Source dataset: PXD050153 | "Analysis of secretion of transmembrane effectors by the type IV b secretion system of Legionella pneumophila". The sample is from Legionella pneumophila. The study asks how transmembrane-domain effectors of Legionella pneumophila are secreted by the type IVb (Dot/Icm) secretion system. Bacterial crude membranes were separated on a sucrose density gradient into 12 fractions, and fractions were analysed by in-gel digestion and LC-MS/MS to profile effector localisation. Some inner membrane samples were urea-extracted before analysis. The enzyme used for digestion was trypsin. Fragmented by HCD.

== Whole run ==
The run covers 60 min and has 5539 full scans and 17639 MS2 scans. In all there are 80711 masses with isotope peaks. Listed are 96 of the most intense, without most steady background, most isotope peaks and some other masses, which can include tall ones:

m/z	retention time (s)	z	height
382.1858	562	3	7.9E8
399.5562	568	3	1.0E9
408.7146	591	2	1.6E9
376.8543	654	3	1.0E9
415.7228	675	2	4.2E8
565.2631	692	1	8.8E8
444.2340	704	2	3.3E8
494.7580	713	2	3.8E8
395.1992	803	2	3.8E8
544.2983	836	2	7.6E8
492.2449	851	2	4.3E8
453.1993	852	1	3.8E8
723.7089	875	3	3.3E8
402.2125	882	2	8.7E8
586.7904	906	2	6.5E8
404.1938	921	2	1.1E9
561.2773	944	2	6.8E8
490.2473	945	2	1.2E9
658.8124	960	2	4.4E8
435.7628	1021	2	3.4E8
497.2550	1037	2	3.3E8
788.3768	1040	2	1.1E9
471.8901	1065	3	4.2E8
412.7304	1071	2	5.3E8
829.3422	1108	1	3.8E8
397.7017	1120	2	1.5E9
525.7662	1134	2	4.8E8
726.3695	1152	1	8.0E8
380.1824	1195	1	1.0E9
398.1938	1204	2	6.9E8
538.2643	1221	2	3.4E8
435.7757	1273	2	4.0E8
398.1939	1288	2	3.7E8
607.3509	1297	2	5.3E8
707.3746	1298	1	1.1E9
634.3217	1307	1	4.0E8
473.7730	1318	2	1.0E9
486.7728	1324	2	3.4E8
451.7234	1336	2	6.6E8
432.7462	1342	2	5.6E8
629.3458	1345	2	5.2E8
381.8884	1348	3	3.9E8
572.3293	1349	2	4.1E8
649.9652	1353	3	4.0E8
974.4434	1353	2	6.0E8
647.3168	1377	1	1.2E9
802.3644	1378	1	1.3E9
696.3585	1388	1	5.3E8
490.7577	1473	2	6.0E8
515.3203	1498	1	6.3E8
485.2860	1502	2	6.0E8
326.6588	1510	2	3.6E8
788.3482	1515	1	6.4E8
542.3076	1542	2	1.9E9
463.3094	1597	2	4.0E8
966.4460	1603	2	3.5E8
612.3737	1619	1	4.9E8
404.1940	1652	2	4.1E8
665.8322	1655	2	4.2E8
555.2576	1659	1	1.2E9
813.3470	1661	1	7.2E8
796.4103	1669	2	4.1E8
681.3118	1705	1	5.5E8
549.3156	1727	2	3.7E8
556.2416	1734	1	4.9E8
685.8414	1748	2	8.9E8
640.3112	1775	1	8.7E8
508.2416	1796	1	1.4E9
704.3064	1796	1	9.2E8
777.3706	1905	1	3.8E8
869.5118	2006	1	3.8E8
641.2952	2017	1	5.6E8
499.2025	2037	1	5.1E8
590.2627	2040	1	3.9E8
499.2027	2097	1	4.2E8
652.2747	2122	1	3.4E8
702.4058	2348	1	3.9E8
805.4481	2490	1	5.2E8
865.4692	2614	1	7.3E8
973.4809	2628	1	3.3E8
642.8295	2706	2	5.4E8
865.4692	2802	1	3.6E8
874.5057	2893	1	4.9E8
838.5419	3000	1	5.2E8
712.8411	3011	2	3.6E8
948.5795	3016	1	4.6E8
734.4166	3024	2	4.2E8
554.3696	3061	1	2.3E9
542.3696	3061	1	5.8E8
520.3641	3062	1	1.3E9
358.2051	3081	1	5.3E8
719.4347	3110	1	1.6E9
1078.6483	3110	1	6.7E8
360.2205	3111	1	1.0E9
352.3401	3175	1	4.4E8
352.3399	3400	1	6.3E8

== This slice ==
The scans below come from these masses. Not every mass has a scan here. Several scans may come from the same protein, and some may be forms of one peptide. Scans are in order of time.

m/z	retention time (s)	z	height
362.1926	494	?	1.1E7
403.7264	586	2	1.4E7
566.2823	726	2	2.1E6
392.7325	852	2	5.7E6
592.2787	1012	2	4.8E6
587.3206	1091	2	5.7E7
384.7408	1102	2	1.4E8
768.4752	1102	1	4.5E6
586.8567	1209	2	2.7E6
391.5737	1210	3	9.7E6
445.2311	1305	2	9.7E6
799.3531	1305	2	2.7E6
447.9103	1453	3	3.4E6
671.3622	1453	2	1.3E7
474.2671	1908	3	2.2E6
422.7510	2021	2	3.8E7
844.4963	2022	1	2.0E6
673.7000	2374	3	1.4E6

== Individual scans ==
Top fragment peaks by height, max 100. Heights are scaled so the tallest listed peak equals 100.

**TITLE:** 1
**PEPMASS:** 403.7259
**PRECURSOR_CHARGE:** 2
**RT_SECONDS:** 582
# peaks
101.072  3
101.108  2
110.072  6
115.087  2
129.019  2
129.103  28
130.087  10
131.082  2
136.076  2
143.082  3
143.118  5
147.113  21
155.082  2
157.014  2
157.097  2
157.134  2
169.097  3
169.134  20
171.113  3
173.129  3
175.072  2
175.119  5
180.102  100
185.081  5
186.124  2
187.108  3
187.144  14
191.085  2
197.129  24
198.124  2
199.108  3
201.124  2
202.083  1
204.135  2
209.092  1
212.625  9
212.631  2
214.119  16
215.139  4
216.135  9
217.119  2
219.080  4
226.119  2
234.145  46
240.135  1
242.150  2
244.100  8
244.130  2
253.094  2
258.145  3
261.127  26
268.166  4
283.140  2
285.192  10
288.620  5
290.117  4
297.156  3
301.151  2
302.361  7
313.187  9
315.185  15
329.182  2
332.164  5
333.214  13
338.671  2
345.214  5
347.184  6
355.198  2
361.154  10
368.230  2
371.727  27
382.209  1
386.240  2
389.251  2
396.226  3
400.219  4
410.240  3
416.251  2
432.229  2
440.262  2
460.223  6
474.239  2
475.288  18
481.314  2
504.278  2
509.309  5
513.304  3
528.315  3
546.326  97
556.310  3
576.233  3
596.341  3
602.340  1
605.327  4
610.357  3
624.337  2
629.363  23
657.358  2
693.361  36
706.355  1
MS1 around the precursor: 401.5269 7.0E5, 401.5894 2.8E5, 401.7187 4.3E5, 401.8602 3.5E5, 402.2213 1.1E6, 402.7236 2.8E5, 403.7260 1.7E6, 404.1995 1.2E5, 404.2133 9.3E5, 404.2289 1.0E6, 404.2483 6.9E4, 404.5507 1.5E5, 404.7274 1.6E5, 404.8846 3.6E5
Assigned peaks: 101.11 K immonium, 129.10 y1-H2O, 130.09 y1-NH3, 147.11 y1, 197.13 b2-CH4SO, 214.12 internal AAA, 216.14 y2-H2O, 217.12 y2-NH3, 234.15 y2, 240.14 internal AVS-H2O, 242.15 internal AAV, 258.15 internal AVS, 261.13 b2, 268.17 b3-CH4SO, 290.12 internal M[+15.9949]AA, 313.19 internal AAAV, 315.19 y7-CH4SO^2+, 329.18 internal AAVS, 332.16 b3, 333.21 y3, 338.67 y7-NH3^2+, 347.18 y7^2+, 361.15 internal M[+15.9949]AAA, 371.73 p-CH4SO^2+, 386.24 y4-H2O, 410.24 b5-CH4SO, 474.24 b5, 475.29 y5, 509.31 b6-CH4SO, 528.32 y6-H2O, 546.33 y6, 596.34 b7-CH4SO, 629.36 y7-CH4SO, 693.36 y7
Possible sequences: {"LM[+15.9949]AAAVSK": "99%"}

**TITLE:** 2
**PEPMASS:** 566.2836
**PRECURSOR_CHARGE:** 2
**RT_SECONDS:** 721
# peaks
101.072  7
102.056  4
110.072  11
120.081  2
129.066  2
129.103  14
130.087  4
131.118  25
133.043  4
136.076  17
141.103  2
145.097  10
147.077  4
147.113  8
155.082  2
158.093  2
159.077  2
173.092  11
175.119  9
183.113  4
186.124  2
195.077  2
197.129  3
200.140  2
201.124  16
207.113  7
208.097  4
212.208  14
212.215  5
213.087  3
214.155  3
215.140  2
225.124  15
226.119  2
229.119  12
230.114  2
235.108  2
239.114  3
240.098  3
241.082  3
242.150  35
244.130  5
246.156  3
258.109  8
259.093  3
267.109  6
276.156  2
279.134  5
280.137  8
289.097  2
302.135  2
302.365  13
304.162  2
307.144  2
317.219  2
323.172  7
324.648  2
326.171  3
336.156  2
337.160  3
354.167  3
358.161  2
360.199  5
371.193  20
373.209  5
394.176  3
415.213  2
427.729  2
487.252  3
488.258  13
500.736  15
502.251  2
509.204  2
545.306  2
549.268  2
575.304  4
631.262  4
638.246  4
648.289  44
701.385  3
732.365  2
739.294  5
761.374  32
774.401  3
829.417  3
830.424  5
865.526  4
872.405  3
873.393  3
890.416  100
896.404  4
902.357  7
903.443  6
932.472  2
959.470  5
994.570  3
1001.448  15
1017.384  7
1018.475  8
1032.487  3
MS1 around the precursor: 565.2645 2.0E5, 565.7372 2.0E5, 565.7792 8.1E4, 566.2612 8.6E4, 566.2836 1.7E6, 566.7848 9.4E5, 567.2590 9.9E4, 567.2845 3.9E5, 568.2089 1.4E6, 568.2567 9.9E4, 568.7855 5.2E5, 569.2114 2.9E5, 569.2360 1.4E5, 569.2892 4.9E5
Assigned peaks: 101.07 Q immonium, 102.06 E immonium, 133.04 C(cam) immonium, 158.09 y1-NH3, 175.12 y1, 214.16 a2, 225.12 b2-NH3, 230.11 internal QE-CO, 240.10 internal QE-H2O, 242.15 b2, 246.16 y2, 258.11 internal QE, 289.10 internal C[+57.0215]Q, 324.65 y5^2+, 354.17 b3-NH3, 360.20 y3, 371.19 b3, 488.26 y4, 500.74 y8-H2O^2+, 631.26 y5-NH3, 648.29 y5, 761.37 y6, 872.41 y7-H2O, 873.39 y7-NH3, 890.42 y7, 1001.45 y8-NH3, 1018.48 y8
Possible sequences: {"IQEIC[+57.0215]QNAR": "99%"}

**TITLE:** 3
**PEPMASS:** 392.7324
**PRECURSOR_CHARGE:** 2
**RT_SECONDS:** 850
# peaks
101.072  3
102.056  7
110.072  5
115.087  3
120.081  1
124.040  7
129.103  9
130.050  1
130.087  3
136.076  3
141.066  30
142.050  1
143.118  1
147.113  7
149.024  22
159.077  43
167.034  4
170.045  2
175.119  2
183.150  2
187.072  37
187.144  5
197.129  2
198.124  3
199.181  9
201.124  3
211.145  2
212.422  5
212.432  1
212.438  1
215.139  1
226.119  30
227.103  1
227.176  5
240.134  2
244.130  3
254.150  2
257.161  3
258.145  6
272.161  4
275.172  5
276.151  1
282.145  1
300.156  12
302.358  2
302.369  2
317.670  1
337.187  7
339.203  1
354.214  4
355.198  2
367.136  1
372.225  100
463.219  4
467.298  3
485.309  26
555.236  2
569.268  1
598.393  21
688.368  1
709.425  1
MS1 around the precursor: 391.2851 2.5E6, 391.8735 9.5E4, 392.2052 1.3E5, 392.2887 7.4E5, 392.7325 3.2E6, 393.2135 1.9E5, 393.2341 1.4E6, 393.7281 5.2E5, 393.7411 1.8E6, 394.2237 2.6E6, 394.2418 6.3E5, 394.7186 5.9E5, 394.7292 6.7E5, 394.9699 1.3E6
Assigned peaks: 101.07 Q immonium, 102.06 E immonium, 129.10 y1-H2O, 130.09 y1-NH3, 147.11 y1, 159.08 a2, 183.15 internal LP-CO, 187.07 b2, 198.12 internal PQ-CO, 199.18 internal IL-CO, 211.15 internal LP, 226.12 internal PQ, 227.18 internal IL, 257.16 y2-H2O, 258.15 y2-NH3, 272.16 a3, 275.17 y2, 282.15 b3-H2O, 300.16 b3, 339.20 internal LPQ, 354.21 y3-H2O, 355.20 y3-NH3, 372.23 y3, 467.30 y4-H2O, 485.31 y4, 598.39 y5, 709.43 y6-H2O
Possible sequences: {"GEILPQK": "99%"}

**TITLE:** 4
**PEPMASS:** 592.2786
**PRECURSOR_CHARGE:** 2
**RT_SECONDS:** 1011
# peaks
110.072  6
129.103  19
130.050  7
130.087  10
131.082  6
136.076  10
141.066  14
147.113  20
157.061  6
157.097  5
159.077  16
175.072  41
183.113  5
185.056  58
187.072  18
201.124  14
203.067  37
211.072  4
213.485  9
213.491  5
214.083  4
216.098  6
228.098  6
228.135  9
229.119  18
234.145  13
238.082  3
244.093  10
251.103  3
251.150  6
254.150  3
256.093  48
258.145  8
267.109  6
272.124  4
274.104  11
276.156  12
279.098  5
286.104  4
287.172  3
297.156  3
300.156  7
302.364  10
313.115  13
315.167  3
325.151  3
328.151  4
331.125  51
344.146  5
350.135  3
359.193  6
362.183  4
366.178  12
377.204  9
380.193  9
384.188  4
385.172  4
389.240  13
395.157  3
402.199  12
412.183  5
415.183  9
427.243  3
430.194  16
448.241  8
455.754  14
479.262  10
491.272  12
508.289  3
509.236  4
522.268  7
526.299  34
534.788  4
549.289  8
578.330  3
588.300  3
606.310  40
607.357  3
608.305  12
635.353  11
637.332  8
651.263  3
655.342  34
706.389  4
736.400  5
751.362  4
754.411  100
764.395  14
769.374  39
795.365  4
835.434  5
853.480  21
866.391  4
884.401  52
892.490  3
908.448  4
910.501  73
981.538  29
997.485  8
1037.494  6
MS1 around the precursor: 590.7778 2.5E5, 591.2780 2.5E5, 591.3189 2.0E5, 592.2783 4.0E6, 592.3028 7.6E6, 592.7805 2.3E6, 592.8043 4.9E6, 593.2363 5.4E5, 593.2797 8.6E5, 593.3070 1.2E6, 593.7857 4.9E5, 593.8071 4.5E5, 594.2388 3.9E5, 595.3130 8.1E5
Assigned peaks: 129.10 y1-H2O, 130.09 y1-NH3, 136.08 Y immonium, 147.11 y1, 159.08 a2, 187.07 b2, 234.15 y2, 300.16 b3, 344.15 internal DID, 359.19 y3-H2O, 377.20 y3, 415.18 b4, 448.24 y4, 549.29 y5, 588.30 y6-H2O, 606.31 y6, 751.36 y7-H2O, 769.37 y7, 866.39 y8-H2O, 884.40 y8, 997.49 y9
Possible sequences: {"ADIDYGTAE[+14.0157]SK": "90%"}

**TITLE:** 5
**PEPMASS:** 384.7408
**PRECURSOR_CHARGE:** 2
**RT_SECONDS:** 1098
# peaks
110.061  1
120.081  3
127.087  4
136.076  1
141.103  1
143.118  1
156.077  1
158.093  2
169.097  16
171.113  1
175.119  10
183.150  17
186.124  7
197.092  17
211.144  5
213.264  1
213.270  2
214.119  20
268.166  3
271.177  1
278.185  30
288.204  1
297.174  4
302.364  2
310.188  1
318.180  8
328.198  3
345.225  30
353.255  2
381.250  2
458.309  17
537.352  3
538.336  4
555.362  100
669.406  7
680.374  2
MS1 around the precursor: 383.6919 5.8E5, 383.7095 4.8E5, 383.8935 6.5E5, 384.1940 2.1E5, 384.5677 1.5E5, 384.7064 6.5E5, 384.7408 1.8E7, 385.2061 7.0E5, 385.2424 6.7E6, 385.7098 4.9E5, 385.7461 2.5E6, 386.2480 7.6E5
Assigned peaks: 143.12 internal IG-CO, 158.09 y1-NH3, 171.11 internal IG, 175.12 y1, 183.15 internal PI-CO, 186.12 a2, 197.09 b2-NH3, 211.14 internal PI, 214.12 b2, 268.17 internal PIG, 271.18 y2-NH3, 278.19 y5^2+, 288.20 y2, 328.20 y3-NH3, 345.23 y3, 381.25 internal PIGI, 458.31 y4, 538.34 y5-NH3, 555.36 y5, 669.41 y6
Possible sequences: {"VNPIGIR": "99%"}

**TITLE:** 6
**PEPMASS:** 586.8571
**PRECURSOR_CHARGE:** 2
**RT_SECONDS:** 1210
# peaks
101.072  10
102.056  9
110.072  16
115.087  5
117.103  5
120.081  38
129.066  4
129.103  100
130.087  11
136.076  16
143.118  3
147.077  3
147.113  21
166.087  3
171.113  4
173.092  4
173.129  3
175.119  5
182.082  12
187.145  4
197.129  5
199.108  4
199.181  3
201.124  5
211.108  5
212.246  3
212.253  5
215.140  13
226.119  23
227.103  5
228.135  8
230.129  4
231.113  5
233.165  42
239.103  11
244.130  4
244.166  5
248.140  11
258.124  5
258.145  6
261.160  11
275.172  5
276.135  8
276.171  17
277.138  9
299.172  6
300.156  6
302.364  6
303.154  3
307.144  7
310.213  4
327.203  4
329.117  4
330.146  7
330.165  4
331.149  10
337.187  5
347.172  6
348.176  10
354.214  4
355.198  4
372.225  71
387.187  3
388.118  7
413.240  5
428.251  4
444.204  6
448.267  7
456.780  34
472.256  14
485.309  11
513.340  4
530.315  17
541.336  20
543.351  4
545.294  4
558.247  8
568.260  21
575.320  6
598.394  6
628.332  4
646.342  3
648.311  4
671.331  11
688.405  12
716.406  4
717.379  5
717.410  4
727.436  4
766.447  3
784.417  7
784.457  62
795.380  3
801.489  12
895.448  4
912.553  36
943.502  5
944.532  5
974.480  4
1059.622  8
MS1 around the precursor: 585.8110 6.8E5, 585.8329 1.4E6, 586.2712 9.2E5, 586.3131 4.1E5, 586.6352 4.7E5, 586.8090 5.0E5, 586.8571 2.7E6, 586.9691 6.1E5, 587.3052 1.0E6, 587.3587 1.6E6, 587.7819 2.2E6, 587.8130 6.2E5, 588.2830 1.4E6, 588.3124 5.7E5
Against scan 3, the neutral mass is about 388.25 Da heavier. Shared peaks include scan 3's y1, y2, y3, y4 and y5. Shifted by that mass: that scan's b2 to 575.32 (b5 here), b3 to 688.41 (b6 here).
Assigned peaks: 101.07 Q immonium, 102.06 E immonium, 120.08 F immonium, 129.10 y1-H2O, 130.09 y1-NH3, 147.11 y1, 226.12 internal PQ, 233.17 a2, 258.15 y2-NH3, 261.16 b2, 275.17 y2, 276.17 internal FK, 300.16 internal GEI, 354.21 y3-H2O, 355.20 y3-NH3, 372.23 y3, 413.24 internal GEIL, 428.25 internal KGEI, 448.27 y8-NH3^2+, 456.78 y8^2+, 485.31 y4, 530.32 y9^2+, 575.32 b5, 598.39 y5, 688.41 b6, 727.44 y6, 766.45 y7-H2O, 784.46 y7, 801.49 b7, 912.55 y8, 1059.62 y9
Possible sequences: {"IFKGEILPQK": "99%"}

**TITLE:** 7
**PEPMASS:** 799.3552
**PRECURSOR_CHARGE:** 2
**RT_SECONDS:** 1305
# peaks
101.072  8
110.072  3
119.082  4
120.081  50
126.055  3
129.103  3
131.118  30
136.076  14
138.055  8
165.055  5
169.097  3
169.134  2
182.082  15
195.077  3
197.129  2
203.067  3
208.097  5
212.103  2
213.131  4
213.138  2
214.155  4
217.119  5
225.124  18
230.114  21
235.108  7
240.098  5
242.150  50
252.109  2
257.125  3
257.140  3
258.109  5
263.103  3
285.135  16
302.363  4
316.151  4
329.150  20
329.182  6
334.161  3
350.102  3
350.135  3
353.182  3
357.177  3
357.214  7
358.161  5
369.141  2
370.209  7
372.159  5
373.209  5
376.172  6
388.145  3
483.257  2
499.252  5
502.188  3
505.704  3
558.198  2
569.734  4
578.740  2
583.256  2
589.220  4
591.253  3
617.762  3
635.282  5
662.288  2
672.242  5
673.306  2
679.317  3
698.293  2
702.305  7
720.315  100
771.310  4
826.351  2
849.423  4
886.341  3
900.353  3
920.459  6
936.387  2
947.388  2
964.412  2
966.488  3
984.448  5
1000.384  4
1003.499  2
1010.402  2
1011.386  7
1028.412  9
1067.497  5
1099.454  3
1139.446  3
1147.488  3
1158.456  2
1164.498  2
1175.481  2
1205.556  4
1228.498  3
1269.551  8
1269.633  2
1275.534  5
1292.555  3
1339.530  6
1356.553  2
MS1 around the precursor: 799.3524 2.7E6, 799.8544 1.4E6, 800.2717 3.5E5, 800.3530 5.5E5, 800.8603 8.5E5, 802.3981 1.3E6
Assigned peaks: 101.07 Q immonium, 110.07 H immonium, 120.08 F immonium, 136.08 Y immonium, 182.08 y1, 214.16 a2, 225.12 b2-NH3, 242.15 b2, 329.15 y2, 350.10 internal M[+15.9949]SD, 350.14 internal SDF, 353.18 b3-NH3, 357.18 internal QEV, 370.21 b3, 499.25 b4, 635.28 b11^2+, 849.42 b7, 886.34 y7, 920.46 b8, 936.39 y8-CH4SO, 1000.38 y8, 1003.50 b9-CH4SO, 1067.50 b9, 1099.45 y9, 1164.50 y10-CH4SO, 1205.56 b11-CH4SO, 1228.50 y10, 1269.55 b11, 1292.56 y11-CH4SO, 1339.53 y11-NH3, 1356.55 y11
Possible sequences: {"LQQEVNHAM[+15.9949]SDFY": "99%"}

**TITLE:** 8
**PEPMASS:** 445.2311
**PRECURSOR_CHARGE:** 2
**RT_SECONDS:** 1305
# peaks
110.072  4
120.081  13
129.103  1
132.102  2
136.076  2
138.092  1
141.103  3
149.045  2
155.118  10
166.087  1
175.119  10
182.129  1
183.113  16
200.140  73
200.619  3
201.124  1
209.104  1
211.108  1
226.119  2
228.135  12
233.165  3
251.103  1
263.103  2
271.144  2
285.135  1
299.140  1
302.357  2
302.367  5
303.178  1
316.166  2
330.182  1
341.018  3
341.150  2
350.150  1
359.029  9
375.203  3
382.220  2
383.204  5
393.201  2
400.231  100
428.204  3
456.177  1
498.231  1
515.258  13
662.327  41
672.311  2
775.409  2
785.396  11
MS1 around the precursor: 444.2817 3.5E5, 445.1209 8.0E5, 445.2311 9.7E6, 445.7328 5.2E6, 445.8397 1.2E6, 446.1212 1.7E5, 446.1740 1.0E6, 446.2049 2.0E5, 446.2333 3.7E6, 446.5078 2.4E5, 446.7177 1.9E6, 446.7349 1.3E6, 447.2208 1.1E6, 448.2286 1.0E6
Assigned peaks: 120.08 F immonium, 175.12 y1, 200.14 a2, 211.11 b2-NH3, 226.12 internal PQ, 228.14 b2, 263.10 internal FD, 303.18 y2, 375.20 b3, 382.22 y3-H2O, 383.20 y3-NH3, 400.23 y3, 498.23 y4-NH3, 515.26 y4, 662.33 y5, 775.41 y6
Possible sequences: {"NLFDPQR": "99%"}

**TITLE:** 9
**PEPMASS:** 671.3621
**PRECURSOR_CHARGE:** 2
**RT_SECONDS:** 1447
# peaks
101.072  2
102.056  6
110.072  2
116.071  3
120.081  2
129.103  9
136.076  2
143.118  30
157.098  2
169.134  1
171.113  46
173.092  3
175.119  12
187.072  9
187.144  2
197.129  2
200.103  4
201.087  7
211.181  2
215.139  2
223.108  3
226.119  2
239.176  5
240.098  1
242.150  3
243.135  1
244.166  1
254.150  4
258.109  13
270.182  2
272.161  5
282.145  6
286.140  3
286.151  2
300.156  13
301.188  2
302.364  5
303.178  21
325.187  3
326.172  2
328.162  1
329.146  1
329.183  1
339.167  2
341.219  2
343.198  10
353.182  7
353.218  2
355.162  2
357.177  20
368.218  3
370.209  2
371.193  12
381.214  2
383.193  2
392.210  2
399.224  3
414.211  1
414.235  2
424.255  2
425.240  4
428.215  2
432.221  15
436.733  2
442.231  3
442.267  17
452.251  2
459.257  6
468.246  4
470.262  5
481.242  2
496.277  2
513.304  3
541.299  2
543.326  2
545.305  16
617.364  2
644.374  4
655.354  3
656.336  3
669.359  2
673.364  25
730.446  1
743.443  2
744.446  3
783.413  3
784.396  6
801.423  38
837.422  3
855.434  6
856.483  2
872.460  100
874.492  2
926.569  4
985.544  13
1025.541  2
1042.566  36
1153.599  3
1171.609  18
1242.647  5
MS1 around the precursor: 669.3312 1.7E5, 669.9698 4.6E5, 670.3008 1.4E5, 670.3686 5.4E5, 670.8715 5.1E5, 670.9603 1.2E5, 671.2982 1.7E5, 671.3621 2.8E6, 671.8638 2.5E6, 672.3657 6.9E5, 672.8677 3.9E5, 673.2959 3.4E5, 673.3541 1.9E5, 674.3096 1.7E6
Assigned peaks: 101.07 Q immonium, 102.06 E immonium, 143.12 a2, 171.11 b2, 173.09 internal AE-CO, 175.12 y1, 187.07 internal EG, 200.10 internal AQ, 201.09 internal AE, 215.14 internal LE-CO, 240.10 internal EQ-H2O, 242.15 internal QL, 243.14 internal LE, 258.11 internal EQ, 272.16 a3, 282.15 b3-H2O, 286.15 y2-NH3, 300.16 b3, 303.18 y2, 328.16 internal AQQ, 329.18 a4, 339.17 b4-H2O, 353.18 internal QLE-H2O, 357.18 b4, 370.21 internal QQL, 371.19 internal QLE, 392.21 y6-H2O^2+, 414.21 y3-H2O, 432.22 y3, 436.73 y7^2+, 442.27 a5, 452.25 b5-H2O, 470.26 b5, 513.30 a6, 541.30 b6, 545.31 y4, 655.35 y5-H2O, 656.34 y5-NH3, 669.36 b7, 673.36 y5, 783.41 y6-H2O, 784.40 y6-NH3, 801.42 y6, 855.43 y7-NH3, 872.46 y7, 985.54 y8, 1025.54 y9-NH3, 1042.57 y9, 1153.60 y10-H2O, 1171.61 y10, 1242.65 y11
Possible sequences: {"VAEGIAQQLEQR": "99%"}

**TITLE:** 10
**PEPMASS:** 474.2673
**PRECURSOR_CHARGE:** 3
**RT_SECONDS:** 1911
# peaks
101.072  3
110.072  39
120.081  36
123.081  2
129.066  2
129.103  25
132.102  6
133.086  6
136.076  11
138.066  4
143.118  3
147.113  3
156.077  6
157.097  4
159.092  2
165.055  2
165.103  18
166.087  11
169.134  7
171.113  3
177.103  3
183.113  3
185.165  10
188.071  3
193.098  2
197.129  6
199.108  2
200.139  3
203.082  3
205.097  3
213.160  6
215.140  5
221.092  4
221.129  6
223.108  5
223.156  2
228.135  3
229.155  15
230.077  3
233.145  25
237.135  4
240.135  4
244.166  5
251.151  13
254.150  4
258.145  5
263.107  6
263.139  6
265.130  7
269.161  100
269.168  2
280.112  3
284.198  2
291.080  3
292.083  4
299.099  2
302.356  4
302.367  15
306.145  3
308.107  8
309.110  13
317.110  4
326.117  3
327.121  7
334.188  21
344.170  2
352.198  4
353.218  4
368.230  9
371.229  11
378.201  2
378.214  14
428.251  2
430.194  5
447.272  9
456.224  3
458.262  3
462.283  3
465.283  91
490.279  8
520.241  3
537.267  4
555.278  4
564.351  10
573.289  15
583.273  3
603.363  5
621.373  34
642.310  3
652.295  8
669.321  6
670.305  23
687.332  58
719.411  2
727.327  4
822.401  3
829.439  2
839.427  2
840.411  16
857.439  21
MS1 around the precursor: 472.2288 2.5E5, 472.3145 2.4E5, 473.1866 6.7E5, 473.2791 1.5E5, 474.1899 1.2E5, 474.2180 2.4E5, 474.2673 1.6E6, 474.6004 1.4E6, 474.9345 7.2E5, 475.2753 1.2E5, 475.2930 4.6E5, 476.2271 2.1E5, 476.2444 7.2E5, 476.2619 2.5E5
Assigned peaks: 110.07 H immonium, 129.10 internal GV-CO, 132.10 y1, 143.12 internal LG-CO, 157.10 internal GV, 169.13 internal VP-CO, 171.11 internal LG, 197.13 internal VP, 200.14 internal NL-CO, 228.14 internal NL, 230.08 internal DN, 233.15 y4^2+, 237.14 internal VH, 240.14 b2-H2O, 251.15 y2-H2O, 254.15 internal GVP, 258.15 b2, 269.16 y2, 299.10 internal SDN-H2O, 317.11 internal SDN, 334.19 internal PVH, 344.17 b6^2+, 353.22 b3-H2O, 368.23 y3, 371.23 b3, 430.19 internal ISDN, 447.27 y4-H2O, 458.26 b4, 465.28 y4, 555.28 b5-H2O, 564.35 y5, 573.29 b5, 621.37 y6, 669.32 b6-H2O, 670.31 b6-NH3, 687.33 b6, 829.44 a8, 839.43 b8-H2O, 840.41 b8-NH3, 857.44 b8
Possible sequences: {"KEISDNLGVPVHL": "99%"}

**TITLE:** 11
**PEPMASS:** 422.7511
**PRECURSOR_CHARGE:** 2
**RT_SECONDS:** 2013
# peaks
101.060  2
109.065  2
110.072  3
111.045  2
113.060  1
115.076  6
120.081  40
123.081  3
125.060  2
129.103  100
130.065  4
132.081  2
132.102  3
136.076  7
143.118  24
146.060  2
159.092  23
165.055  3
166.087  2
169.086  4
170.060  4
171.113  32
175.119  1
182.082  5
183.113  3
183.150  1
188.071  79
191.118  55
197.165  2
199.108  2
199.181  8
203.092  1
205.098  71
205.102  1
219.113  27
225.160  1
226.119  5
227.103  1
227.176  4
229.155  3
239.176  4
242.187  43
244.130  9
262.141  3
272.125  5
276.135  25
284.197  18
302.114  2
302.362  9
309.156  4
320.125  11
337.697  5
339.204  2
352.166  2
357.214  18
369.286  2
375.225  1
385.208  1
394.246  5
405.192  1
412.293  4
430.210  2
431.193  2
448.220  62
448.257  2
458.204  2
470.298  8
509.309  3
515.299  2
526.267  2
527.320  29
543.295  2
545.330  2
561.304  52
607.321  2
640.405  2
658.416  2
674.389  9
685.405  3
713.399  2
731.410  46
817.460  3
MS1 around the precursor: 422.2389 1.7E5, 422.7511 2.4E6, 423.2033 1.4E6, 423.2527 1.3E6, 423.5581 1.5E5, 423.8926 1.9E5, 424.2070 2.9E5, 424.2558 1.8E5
Assigned peaks: 143.12 a2, 159.09 W immonium, 171.11 b2, 205.10 y1, 284.20 b3, 302.11 y2-H2O, 320.13 y2, 337.70 y5^2+, 357.21 internal IKD, 412.29 internal GIIK, 430.21 y3-H2O, 431.19 y3-NH3, 448.22 y3, 470.30 internal IIKD, 543.30 y4-H2O, 561.30 y4, 640.41 b6, 674.39 y5, 713.40 y6-H2O, 731.41 y6
Possible sequences: {"LGIIKDW": "99%"}

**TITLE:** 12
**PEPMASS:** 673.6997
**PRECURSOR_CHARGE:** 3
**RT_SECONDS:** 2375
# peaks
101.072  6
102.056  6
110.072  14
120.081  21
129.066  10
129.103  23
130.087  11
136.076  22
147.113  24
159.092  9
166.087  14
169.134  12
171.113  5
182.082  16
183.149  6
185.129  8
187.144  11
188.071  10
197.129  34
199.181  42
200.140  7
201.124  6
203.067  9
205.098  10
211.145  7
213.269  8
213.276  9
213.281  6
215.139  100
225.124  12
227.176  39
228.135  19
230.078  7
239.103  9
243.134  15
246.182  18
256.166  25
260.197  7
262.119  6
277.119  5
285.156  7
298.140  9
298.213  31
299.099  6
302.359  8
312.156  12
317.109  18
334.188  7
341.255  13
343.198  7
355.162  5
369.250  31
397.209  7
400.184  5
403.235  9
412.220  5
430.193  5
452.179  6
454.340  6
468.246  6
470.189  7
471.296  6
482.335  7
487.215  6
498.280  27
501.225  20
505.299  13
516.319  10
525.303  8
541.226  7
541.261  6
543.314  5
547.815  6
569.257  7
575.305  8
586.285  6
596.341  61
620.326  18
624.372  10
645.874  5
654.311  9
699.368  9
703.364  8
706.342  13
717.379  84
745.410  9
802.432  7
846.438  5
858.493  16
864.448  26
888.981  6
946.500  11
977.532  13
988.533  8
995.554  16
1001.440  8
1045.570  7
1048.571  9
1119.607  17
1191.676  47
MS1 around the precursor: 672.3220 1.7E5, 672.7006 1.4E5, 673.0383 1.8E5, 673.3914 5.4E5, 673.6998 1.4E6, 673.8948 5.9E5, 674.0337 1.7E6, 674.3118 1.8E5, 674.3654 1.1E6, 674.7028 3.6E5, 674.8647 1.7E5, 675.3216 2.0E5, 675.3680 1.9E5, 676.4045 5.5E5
Assigned peaks: 102.06 a1, 110.07 H immonium, 129.10 y1-H2O, 130.09 y1-NH3, 147.11 y1, 215.14 a2, 225.12 b2-H2O, 243.13 b2, 246.18 y2, 285.16 internal NLG, 299.10 internal SDN-H2O, 312.16 b3-H2O, 317.11 internal SDN, 334.19 internal PVH, 400.18 internal DNLG, 430.19 internal ISDN, 498.28 y8^2+, 541.23 b5-H2O, 547.82 y9^2+, 596.34 y10^2+, 645.87 y11^2+, 654.31 b6-H2O, 745.41 y6, 858.49 y7, 888.98 y16^2+, 995.55 y8, 1191.68 y10
Possible sequences: {"EISDNLGVPVHLNIE[+14.0157]EVK": "45%", "EISDNLGVPVHLNIEE[+14.0157]VK": "45%", "anything else": "10%"}

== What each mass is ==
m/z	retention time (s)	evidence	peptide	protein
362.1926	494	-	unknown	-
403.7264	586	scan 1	LM[+15.9949]AAAVSK	rpsC
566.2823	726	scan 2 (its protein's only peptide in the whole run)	IQEIC[+57.0215]QNAR	NAD-dependent dehydratase (A0A2S6F1M9) (rests on one peptide)
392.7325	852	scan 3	GEILPQK	rpsC
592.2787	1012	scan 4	ADIDYGTAE[+14.0157]SK	rpsC
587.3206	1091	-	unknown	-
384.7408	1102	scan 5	VNPIGIR	rpsC
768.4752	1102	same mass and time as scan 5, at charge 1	VNPIGIR	rpsC
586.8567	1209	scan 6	IFKGEILPQK	rpsC
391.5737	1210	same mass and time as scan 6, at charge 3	IFKGEILPQK	rpsC
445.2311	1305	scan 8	NLFDPQR	Hsp20/alpha crystallin family protein (A0A128WWB4)
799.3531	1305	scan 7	LQQEVNHAM[+15.9949]SDFY	Hsp20/alpha crystallin family protein (A0A128WWB4)
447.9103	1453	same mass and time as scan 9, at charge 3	VAEGIAQQLEQR	rpsC
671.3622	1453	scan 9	VAEGIAQQLEQR	rpsC
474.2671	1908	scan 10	KEISDNLGVPVHL	rpsC
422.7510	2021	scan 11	LGIIKDW	rpsC
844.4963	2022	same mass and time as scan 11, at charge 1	LGIIKDW	rpsC
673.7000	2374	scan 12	EISDNLGVPVHLNIE[+14.0157]EVK (site uncertain)	rpsC

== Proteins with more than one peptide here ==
- Scans 1, 3, 4, 5, 6, 9, 10, 11 and 12: 9 peptides of Small ribosomal subunit protein uS3 (rpsC, Q5ZYN7). These scans cover residues 5-18, 46-53, 88-106, 115-126, 179-189 and 201-210 of its 218 residues.
- Scans 7 and 8: 2 peptides of Hsp20/alpha crystallin family protein (JBK99_03280, A0A128WWB4). These scans cover residues 23-42 of its 164 residues.